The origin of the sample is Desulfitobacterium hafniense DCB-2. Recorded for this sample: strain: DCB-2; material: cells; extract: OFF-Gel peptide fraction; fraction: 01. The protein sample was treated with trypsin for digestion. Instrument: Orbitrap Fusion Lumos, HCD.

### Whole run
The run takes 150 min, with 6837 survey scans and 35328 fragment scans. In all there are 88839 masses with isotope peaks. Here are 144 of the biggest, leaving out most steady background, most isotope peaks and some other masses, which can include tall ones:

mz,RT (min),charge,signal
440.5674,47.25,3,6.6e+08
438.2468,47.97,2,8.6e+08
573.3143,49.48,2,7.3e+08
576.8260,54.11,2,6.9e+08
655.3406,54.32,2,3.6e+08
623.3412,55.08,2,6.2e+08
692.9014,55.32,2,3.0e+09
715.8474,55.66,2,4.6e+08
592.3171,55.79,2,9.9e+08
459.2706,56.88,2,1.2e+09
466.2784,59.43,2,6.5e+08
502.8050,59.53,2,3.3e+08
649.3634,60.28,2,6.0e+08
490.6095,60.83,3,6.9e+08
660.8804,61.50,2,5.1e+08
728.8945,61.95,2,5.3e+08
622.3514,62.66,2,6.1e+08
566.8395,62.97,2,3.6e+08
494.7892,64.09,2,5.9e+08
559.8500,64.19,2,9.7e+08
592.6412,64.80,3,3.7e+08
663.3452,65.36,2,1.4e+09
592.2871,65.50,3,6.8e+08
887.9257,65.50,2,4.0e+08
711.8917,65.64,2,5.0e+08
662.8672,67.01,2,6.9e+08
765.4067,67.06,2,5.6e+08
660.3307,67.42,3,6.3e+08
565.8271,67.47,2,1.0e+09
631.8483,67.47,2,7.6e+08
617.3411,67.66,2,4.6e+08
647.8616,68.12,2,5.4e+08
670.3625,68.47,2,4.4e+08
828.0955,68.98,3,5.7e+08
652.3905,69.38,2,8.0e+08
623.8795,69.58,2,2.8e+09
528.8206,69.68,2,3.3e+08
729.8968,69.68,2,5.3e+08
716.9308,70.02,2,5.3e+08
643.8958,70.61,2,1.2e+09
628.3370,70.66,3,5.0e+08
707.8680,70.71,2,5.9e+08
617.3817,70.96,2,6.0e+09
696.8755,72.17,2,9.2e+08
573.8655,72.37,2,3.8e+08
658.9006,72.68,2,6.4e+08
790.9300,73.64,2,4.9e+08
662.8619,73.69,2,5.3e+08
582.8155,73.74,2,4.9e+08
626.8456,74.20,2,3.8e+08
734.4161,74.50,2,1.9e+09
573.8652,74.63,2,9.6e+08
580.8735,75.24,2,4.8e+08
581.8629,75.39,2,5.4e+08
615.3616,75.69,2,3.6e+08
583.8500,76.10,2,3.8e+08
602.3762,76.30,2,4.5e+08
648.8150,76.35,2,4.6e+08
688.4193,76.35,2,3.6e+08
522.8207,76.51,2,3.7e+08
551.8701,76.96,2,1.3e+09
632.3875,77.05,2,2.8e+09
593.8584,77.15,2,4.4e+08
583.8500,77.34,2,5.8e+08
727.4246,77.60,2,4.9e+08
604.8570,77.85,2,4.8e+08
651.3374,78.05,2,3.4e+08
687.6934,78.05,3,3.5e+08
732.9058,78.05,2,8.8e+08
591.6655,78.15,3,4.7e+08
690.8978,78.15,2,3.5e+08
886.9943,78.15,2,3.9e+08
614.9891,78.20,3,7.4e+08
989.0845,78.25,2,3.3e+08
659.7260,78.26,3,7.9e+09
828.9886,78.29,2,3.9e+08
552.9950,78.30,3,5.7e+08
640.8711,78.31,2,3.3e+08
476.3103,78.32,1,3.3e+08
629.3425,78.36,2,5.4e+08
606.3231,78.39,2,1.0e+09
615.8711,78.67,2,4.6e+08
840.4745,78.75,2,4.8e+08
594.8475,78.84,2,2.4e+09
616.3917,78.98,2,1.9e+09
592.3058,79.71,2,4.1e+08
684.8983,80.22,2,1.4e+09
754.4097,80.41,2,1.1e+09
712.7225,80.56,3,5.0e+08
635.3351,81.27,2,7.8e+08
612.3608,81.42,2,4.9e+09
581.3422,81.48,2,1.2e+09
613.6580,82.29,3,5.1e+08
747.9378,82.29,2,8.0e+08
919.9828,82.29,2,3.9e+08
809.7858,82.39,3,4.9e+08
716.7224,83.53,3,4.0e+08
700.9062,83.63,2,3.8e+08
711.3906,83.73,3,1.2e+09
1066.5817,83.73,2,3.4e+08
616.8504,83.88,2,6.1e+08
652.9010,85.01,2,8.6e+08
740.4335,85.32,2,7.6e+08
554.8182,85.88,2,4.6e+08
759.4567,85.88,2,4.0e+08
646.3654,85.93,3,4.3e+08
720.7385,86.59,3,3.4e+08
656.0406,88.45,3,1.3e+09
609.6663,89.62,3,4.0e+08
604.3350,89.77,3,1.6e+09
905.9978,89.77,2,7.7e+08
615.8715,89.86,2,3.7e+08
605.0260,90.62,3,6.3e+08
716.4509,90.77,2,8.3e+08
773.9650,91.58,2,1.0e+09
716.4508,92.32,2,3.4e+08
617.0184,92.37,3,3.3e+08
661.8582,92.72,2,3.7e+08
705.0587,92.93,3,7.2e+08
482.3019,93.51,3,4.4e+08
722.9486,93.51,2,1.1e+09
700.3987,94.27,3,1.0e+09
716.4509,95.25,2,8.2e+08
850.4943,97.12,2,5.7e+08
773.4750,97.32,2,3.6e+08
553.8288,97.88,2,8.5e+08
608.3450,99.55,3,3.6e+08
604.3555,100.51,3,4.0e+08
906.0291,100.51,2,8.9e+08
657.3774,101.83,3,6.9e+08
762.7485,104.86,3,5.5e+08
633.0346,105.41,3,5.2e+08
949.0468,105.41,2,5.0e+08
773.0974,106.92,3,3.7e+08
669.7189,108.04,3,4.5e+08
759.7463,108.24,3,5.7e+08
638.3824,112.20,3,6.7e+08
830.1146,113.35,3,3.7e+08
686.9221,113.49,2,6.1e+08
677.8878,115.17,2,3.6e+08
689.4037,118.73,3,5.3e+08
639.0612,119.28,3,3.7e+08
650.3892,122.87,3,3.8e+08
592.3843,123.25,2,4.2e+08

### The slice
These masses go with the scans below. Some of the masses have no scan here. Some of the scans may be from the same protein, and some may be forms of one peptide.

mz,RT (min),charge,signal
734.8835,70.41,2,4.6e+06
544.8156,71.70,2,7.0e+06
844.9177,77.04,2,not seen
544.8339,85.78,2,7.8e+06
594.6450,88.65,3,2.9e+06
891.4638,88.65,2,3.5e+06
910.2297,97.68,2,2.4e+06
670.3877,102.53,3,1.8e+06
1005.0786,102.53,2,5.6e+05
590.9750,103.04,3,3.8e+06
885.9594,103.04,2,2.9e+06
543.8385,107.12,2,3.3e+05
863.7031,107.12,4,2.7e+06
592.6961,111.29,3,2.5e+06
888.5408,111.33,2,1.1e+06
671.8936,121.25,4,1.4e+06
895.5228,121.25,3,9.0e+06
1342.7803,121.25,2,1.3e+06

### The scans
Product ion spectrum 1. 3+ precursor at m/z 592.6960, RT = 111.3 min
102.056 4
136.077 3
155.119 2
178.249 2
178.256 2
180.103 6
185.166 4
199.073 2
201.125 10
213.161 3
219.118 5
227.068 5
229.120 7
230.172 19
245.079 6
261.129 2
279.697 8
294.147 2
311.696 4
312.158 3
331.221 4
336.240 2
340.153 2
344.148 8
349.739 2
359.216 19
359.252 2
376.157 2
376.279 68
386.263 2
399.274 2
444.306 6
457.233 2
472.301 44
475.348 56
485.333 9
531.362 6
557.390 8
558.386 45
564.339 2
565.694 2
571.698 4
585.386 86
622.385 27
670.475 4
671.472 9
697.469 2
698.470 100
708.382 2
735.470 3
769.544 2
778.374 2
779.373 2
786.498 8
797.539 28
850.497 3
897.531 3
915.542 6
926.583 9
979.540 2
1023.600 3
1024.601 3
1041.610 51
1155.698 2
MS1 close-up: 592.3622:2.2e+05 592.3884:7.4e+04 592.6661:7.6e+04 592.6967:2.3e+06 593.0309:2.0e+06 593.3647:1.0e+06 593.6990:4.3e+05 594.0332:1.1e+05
Proposed sequence: (tmt)-ELILVEDIM(ox)VK(tmt), probability 0.99
From: Putative signal transduction protein with CBS and DRTGG domains (Dhaf_2409, B8FTK3)
Peak annotations:
102.056,imm E
185.166,internal LV-CO
201.125,internal VE-CO
213.161,internal LV
227.068,internal ED-H2O
229.120,internal VE
230.172,intact tag
245.079,internal ED
261.129,internal IM(ox)
279.697,y3-CH4SO++
311.696,y3++
331.221,a1
344.148,internal VED
359.216,b1
359.252,y1-NH3
376.157,internal DIM(ox)
376.279,y1
444.306,a2
457.233,internal LVED
472.301,b2
475.348,y2
557.390,a3
558.386,y3-CH4SO
585.386,b3
622.385,y3
670.475,a4
671.472,y4-CH4SO
698.470,b4
735.470,y4
769.544,a5
786.498,y5-CH4SO
797.539,b5
850.497,y5
915.542,y6-CH4SO
926.583,b6
979.540,y6
1023.600,b7-H2O
1024.601,b7-H2O 13C
1041.610,b7

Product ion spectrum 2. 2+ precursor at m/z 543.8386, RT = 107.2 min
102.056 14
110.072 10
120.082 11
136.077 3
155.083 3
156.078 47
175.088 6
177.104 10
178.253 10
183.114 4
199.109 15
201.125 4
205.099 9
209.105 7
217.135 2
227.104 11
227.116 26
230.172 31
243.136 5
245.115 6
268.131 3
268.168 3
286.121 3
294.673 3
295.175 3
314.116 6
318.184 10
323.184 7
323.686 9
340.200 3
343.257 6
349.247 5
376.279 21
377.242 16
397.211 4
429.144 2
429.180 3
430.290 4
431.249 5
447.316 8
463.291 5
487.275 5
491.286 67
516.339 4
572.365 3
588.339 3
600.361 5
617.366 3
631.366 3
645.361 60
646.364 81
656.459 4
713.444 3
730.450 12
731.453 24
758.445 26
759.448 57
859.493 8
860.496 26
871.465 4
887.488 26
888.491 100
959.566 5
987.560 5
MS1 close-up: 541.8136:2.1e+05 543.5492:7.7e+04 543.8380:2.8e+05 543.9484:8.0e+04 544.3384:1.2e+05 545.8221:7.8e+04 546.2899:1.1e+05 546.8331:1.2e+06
Proposed sequence: none found

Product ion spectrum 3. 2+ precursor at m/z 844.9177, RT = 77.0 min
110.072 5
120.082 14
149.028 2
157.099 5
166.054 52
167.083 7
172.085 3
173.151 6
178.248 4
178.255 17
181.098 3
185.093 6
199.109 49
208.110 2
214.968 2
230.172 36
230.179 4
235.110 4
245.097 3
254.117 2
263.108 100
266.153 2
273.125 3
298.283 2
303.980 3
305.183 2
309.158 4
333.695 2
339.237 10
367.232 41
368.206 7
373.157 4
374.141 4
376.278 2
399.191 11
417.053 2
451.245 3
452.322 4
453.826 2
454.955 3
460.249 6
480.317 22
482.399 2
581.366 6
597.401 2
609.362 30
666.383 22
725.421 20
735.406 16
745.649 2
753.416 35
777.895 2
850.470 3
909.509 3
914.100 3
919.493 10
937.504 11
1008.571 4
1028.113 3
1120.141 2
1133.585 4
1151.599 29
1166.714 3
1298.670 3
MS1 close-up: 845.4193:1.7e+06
Proposed sequence: (tmt)-HLEGSPSVDFQPM(ox), probability 0.98
From: Methylenetetrahydrofolate--tRNA-(uracil-5-)-methyltransferase TrmFO (trmFO, Q24UF0)
Peak annotations:
110.072,imm H
120.082,imm F
157.099,internal SP-CO
166.054,y1
167.083,internal SP-H2O
185.093,internal SP
199.109,y2-CH4SO
230.172,intact tag
245.097,y2-H2O
263.108,y2
339.237,a1
367.232,b1
373.157,y3-H2O
374.141,y3-NH3
399.191,internal PSVD
452.322,a2
460.249,b7-H2O++
480.317,b2
581.366,a3
609.362,b3
666.383,b4
725.421,a5
735.406,b5-H2O
753.416,b5
850.470,b6
909.509,a7
919.493,b7-H2O
937.504,b7
1133.585,b9-H2O
1151.599,b9
1298.670,b10

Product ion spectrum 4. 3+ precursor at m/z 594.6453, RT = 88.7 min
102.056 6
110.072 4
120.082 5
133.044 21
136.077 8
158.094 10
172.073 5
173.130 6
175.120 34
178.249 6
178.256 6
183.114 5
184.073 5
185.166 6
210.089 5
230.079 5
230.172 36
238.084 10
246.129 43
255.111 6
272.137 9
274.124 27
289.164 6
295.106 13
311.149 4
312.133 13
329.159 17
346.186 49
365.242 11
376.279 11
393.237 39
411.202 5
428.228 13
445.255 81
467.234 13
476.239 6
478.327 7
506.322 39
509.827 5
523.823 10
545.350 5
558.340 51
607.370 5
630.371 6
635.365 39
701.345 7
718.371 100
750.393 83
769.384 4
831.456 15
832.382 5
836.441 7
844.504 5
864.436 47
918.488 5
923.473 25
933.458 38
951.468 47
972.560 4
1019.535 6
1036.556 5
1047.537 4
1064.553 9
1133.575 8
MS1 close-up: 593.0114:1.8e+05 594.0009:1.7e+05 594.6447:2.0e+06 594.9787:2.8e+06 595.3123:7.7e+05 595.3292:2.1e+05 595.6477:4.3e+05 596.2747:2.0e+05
Proposed sequence: (tmt)-YLEDNSLC(cam)IVGNR, probability 0.99
From: Putative signal transduction protein with CBS and DRTGG domains (Dhaf_2409, B8FTK3)
Peak annotations:
102.056,imm E
133.044,imm C(cam)
136.077,imm Y
158.094,y1-NH3
172.073,internal GN
175.120,y1
230.079,internal DN
230.172,intact tag
246.129,internal LC(cam)-CO
272.137,y2-NH3
274.124,internal LC(cam)
289.164,y2
329.159,y3-NH3
346.186,y3
365.242,a1
393.237,b1
428.228,y4-NH3
445.255,y4
478.327,a2
506.322,b2
558.340,y5
607.370,a3
635.365,b3
701.345,y6-NH3
718.371,y6
750.393,b4
831.456,y7
836.441,a5
864.436,b5
918.488,y8
923.473,a6
933.458,b6-H2O
951.468,b6
1036.556,a7
1047.537,b7-NH3
1064.553,b7

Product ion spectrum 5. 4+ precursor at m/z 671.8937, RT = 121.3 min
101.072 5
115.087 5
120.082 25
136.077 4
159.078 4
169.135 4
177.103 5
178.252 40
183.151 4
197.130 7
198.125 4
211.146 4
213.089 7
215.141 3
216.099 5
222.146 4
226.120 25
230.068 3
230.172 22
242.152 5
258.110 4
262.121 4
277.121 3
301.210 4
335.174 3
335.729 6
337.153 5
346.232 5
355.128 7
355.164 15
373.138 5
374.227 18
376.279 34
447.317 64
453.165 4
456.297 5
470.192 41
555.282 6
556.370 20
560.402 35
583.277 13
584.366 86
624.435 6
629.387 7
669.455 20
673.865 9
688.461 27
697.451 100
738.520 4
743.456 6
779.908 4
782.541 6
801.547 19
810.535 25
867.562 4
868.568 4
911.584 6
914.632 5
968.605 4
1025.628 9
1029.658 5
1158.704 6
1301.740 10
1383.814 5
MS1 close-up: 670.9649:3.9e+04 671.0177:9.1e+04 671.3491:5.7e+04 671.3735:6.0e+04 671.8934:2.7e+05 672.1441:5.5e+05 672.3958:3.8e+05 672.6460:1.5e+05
Proposed sequence: (tmt)-GSPLLITGGFEPQEDIIQLAK(tmt), probability 0.99
From: Putative signal transduction protein with CBS and DRTGG domains (Dhaf_2409, B8FTK3)
Peak annotations:
101.072,imm Q
120.082,imm F
159.078,internal TG
183.151,internal PL-CO
197.130,internal IT-H2O
198.125,internal PQ-CO
211.146,internal PL
215.141,internal IT
216.099,internal TGG
226.120,internal PQ
230.172,intact tag
242.152,internal IQ
258.110,internal QE
262.121,internal GGF
277.121,internal FE
337.153,internal EPQ-H2O
346.232,a2
355.128,internal QED-H2O
355.164,internal EPQ
373.138,internal QED
374.227,b2
376.279,y1
447.317,y2
470.192,internal PQED
556.370,a4
560.402,y3
583.277,internal PQEDI
584.366,b4
669.455,a5
688.461,y4
697.451,b5
782.541,a6
801.547,y5
810.535,b6
911.584,b7
914.632,y6
968.605,b8
1025.628,b9
1029.658,y7
1158.704,y8
1301.740,b11
1383.814,y10

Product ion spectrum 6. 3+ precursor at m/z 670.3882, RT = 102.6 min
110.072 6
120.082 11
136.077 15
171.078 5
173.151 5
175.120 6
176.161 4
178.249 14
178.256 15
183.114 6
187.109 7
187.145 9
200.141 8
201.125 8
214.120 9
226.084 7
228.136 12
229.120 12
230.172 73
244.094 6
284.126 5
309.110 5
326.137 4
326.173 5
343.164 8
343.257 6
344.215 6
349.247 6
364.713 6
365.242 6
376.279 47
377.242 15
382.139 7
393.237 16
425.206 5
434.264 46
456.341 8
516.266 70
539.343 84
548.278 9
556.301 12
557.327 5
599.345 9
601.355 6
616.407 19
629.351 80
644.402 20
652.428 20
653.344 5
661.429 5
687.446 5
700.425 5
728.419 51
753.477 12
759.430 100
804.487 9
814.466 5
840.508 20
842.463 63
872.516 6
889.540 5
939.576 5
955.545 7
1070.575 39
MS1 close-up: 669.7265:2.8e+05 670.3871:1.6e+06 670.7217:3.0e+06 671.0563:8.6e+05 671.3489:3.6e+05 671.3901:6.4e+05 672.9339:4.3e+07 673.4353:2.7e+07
Proposed sequence: (tmt)-NGDIVNIDVSTLYK(tmt), probability 0.99
From: Methionine aminopeptidase (map, B8FQ36)
Peak annotations:
136.077,imm Y
187.109,internal VS
200.141,internal NI-CO
201.125,internal DI-CO
214.120,internal VN
228.136,internal NI
229.120,internal DI
230.172,intact tag
343.164,internal NID
344.215,b1
376.279,y1
377.242,y4++
516.266,b3
539.343,y2
601.355,a4
629.351,b4
652.428,y3
700.425,a5
728.419,b5
753.477,y4
814.466,a6
840.508,y5
842.463,b6
939.576,y6
955.545,b7
1070.575,b8

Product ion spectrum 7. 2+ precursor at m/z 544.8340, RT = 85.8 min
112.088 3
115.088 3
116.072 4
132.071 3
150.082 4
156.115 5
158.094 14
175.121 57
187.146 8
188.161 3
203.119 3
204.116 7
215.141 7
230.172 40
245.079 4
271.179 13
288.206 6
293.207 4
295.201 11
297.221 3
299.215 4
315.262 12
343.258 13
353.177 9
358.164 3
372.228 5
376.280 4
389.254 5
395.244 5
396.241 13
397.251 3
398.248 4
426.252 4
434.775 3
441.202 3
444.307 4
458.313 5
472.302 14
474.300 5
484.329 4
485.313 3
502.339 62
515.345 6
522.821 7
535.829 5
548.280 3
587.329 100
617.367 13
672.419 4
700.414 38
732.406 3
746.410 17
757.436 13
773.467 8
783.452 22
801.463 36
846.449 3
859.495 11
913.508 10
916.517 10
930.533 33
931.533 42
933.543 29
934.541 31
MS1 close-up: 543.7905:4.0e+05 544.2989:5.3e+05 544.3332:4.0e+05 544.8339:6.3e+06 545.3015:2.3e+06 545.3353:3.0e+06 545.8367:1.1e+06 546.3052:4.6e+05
Proposed sequence: (tmt)-IEDLTLR, probability 0.99
From: Putative signal transduction protein with CBS and DRTGG domains (Dhaf_2409, B8FTK3)
Peak annotations:
112.088,imm R-NH3
158.094,y1-NH3
175.121,y1
187.146,internal LT-CO
215.141,internal LT
230.172,intact tag
245.079,internal ED
271.179,y2-NH3
288.206,y2
315.262,a1
343.258,b1
358.164,internal EDL
372.228,y3-NH3
389.254,y3
444.307,a2
472.302,b2
484.329,y4-H2O
485.313,y4-NH3
502.339,y4
535.829,p-H2O++
587.329,b3
617.367,y5
672.419,a4
700.414,b4
746.410,y6
773.467,a5
783.452,b5-H2O
801.463,b5

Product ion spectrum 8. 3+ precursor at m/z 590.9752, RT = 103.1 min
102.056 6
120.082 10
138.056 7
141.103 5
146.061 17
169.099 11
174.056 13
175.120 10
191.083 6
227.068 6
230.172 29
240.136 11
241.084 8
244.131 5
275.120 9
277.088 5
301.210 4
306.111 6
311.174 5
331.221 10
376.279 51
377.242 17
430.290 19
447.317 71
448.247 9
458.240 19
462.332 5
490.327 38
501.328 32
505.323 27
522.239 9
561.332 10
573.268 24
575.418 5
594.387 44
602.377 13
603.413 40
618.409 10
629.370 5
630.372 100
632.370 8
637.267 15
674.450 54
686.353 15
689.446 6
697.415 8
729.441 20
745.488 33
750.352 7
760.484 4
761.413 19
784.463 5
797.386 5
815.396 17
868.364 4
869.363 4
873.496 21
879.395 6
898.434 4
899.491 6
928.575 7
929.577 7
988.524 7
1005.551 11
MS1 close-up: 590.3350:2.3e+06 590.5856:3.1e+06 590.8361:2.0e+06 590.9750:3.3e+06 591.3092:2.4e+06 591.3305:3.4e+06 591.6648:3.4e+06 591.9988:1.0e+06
Proposed sequence: (tmt)-FLIAAM(ox)ELDAM(ox)ER, probability 0.99
From: Putative signal transduction protein with CBS and DRTGG domains (Dhaf_2409, B8FTK3)
Peak annotations:
102.056,imm E
120.082,imm F
175.120,y1
230.172,intact tag
377.242,b1
458.240,y4-CH4SO
462.332,a2
490.327,b2
522.239,y4
573.268,y5-CH4SO
575.418,a3
603.413,b3
637.267,y5
674.450,b4
686.353,y6-CH4SO
745.488,b5
750.352,y6
815.396,y7-CH4SO
879.395,y7

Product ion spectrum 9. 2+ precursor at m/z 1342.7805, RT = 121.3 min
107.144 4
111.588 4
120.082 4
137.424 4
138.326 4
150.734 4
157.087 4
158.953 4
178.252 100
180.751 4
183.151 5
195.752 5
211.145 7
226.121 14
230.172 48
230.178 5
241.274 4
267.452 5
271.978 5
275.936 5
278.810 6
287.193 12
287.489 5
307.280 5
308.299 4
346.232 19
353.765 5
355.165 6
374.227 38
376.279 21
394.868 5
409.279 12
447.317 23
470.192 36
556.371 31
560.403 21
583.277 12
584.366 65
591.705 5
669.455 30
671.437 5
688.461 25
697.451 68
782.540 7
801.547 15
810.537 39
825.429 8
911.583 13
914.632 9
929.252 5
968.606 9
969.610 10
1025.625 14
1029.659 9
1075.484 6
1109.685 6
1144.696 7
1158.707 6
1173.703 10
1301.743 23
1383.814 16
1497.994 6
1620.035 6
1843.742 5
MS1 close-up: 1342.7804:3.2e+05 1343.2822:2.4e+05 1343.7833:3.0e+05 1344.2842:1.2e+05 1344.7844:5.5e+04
Same neutral mass as scan 5, in a different charge state and at about the same time. The peaks in common include scan 5's y2, y3, y4, y5, y6, y7, y8 and y10.
Proposed sequence: (tmt)-GSPLLITGGFEPQEDIIQLAK(tmt), probability 0.99
From: Putative signal transduction protein with CBS and DRTGG domains (Dhaf_2409, B8FTK3)
Peak annotations:
120.082,imm F
183.151,internal PL-CO
211.145,internal PL
226.121,internal PQ
230.172,intact tag
287.193,b1
346.232,a2
355.165,internal EPQ
374.227,b2
376.279,y1
447.317,y2
470.192,internal PQED
556.371,a4
560.403,y3
583.277,internal PQEDI
584.366,b4
669.455,a5
671.437,y4-NH3
688.461,y4
697.451,b5
782.540,a6
801.547,y5
810.537,b6
911.583,b7
914.632,y6
968.606,b8
969.610,b8 13C
1025.625,b9
1029.659,y7
1158.707,y8
1301.743,b11
1383.814,y10

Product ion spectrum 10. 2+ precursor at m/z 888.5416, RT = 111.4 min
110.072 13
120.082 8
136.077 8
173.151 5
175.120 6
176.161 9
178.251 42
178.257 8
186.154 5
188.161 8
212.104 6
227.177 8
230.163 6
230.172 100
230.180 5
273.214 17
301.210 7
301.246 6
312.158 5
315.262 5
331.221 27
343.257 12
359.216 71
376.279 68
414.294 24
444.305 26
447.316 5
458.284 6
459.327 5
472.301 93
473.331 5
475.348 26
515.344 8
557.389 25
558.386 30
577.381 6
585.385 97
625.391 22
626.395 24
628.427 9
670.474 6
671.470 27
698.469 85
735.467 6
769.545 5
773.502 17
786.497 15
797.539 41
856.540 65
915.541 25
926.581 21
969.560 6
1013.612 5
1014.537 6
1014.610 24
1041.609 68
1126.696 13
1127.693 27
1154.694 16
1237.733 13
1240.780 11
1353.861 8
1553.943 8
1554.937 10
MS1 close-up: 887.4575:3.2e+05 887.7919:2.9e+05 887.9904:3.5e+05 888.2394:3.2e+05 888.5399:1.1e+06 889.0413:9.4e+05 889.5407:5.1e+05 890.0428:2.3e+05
Same neutral mass as scan 1, in a different charge state and at about the same time. The peaks in common include that scan's b3, b4, b5, b6, b7, y1, y2 and y4.
Proposed sequence: (tmt)-ELILVEDIM(ox)VK(tmt), probability 0.99
From: Putative signal transduction protein with CBS and DRTGG domains (Dhaf_2409, B8FTK3)
Peak annotations:
227.177,internal LI
230.172,intact tag
331.221,a1
359.216,b1
376.279,y1
444.305,a2
472.301,b2
475.348,y2
557.389,a3
558.386,y3-CH4SO
585.385,b3
670.474,a4
671.470,y4-CH4SO
698.469,b4
735.467,y4
769.545,a5
786.497,y5-CH4SO
797.539,b5
856.540,p-CH4SO++
915.541,y6-CH4SO
926.581,b6
1013.612,a7
1014.610,y7-CH4SO
1041.609,b7
1126.696,a8
1127.693,y8-CH4SO
1154.694,b8
1237.733,b9-CH4SO
1240.780,y9-CH4SO
1353.861,y10-CH4SO

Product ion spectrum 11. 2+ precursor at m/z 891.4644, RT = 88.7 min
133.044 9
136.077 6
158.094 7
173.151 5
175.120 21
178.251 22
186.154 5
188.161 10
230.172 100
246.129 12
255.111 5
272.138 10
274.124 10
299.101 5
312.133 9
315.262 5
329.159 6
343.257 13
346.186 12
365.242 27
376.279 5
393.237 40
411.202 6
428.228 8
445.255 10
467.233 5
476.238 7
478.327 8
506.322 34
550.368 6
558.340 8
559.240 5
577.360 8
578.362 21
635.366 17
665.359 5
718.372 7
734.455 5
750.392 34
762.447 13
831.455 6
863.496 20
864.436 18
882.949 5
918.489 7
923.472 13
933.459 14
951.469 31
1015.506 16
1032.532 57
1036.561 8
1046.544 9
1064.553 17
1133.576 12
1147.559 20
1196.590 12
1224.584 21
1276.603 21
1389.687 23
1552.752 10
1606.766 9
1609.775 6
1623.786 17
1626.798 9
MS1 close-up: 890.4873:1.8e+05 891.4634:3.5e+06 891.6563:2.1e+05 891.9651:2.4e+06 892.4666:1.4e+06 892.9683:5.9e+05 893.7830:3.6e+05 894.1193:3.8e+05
The same neutral mass as scan 4, at another charge and at about the same time. The peaks in common include scan 4's b7, y1, y3, y4, y5, y6, y7 and y8.
Proposed sequence: (tmt)-YLEDNSLC(cam)IVGNR, probability 0.99
From: Putative signal transduction protein with CBS and DRTGG domains (Dhaf_2409, B8FTK3)
Peak annotations:
133.044,imm C(cam)
136.077,imm Y
158.094,y1-NH3
175.120,y1
230.172,intact tag
246.129,internal LC(cam)-CO
272.138,y2-NH3
274.124,internal LC(cam)
329.159,y3-NH3
346.186,y3
365.242,a1
393.237,b1
428.228,y4-NH3
445.255,y4
478.327,a2
506.322,b2
558.340,y5
635.366,b3
718.372,y6
750.392,b4
831.455,y7
864.436,b5
882.949,p-NH3++
918.489,y8
923.472,a6
933.459,b6-H2O
951.469,b6
1015.506,y9-NH3
1032.532,y9
1036.561,a7
1046.544,b7-H2O
1064.553,b7
1147.559,y10
1196.590,a8
1224.584,b8
1276.603,y11
1389.687,y12

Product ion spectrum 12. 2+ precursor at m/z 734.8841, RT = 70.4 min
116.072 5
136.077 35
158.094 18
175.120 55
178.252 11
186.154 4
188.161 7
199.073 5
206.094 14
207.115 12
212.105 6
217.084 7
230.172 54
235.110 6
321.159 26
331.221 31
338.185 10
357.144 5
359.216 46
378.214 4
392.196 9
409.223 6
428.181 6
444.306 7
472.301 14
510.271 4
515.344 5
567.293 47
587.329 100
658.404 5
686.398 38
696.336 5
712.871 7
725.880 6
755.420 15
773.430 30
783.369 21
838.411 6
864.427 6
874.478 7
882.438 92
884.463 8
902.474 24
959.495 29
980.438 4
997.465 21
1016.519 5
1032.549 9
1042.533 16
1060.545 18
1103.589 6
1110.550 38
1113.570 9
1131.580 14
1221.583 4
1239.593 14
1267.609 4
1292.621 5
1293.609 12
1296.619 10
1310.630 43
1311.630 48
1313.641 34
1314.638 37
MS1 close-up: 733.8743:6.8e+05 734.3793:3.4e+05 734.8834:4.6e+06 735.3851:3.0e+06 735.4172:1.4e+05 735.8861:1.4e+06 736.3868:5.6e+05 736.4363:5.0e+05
Proposed sequence: (tmt)-ELDVSEGTAYR, probability 0.99
From: Putative signal transduction protein with CBS and DRTGG domains (Dhaf_2409, B8FTK3)
Peak annotations:
136.077,imm Y
158.094,y1-NH3
175.120,y1
199.073,internal SE-H2O
207.115,internal AY-CO
217.084,internal SE
230.172,intact tag
235.110,internal AY
321.159,y2-NH3
331.221,a1
338.185,y2
359.216,b1
392.196,y3-NH3
409.223,y3
444.306,a2
472.301,b2
510.271,y4
567.293,y5
587.329,b3
658.404,a4
686.398,b4
696.336,y6
725.880,p-H2O++
755.420,b5-H2O
773.430,b5
783.369,y7
864.427,y8-H2O
874.478,a6
882.438,y8
884.463,b6-H2O
902.474,b6
959.495,b7
980.438,y9-NH3
997.465,y9
1032.549,a8
1042.533,b8-H2O
1060.545,b8
1103.589,a9
1110.550,y10
1113.570,b9-H2O
1131.580,b9

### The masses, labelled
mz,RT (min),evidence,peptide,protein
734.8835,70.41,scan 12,(tmt)-ELDVSEGTAYR,Putative signal transduction protein with CBS and DRTGG domains (B8FTK3)
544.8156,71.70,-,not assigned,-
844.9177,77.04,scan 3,(tmt)-HLEGSPSVDFQPM(ox),trmFO
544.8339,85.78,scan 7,(tmt)-IEDLTLR,Putative signal transduction protein with CBS and DRTGG domains (B8FTK3)
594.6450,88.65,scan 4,(tmt)-YLEDNSLC(cam)IVGNR,Putative signal transduction protein with CBS and DRTGG domains (B8FTK3)
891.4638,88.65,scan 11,(tmt)-YLEDNSLC(cam)IVGNR,Putative signal transduction protein with CBS and DRTGG domains (B8FTK3)
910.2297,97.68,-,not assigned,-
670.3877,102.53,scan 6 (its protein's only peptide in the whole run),(tmt)-NGDIVNIDVSTLYK(tmt),map (rests on one peptide)
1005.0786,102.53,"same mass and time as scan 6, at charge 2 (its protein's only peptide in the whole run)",(tmt)-NGDIVNIDVSTLYK(tmt),map (rests on one peptide)
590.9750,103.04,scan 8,(tmt)-FLIAAM(ox)ELDAM(ox)ER,Putative signal transduction protein with CBS and DRTGG domains (B8FTK3)
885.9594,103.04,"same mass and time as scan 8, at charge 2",(tmt)-FLIAAM(ox)ELDAM(ox)ER,Putative signal transduction protein with CBS and DRTGG domains (B8FTK3)
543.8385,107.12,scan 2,not assigned,-
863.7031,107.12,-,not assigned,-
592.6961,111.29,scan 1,(tmt)-ELILVEDIM(ox)VK(tmt),Putative signal transduction protein with CBS and DRTGG domains (B8FTK3)
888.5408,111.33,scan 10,(tmt)-ELILVEDIM(ox)VK(tmt),Putative signal transduction protein with CBS and DRTGG domains (B8FTK3)
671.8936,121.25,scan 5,(tmt)-GSPLLITGGFEPQEDIIQLAK(tmt),Putative signal transduction protein with CBS and DRTGG domains (B8FTK3)
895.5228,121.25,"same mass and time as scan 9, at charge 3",(tmt)-GSPLLITGGFEPQEDIIQLAK(tmt),Putative signal transduction protein with CBS and DRTGG domains (B8FTK3)
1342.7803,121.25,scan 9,(tmt)-GSPLLITGGFEPQEDIIQLAK(tmt),Putative signal transduction protein with CBS and DRTGG domains (B8FTK3)

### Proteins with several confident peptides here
- Scans 1, 4, 5, 7, 8, 9, 10, 11 and 12: 6 peptides of Putative signal transduction protein with CBS and DRTGG domains (Dhaf_2409, B8FTK3). These scans cover residues 30-40, 70-76, 100-125, 136-156 and 188-198 of its 437 residues.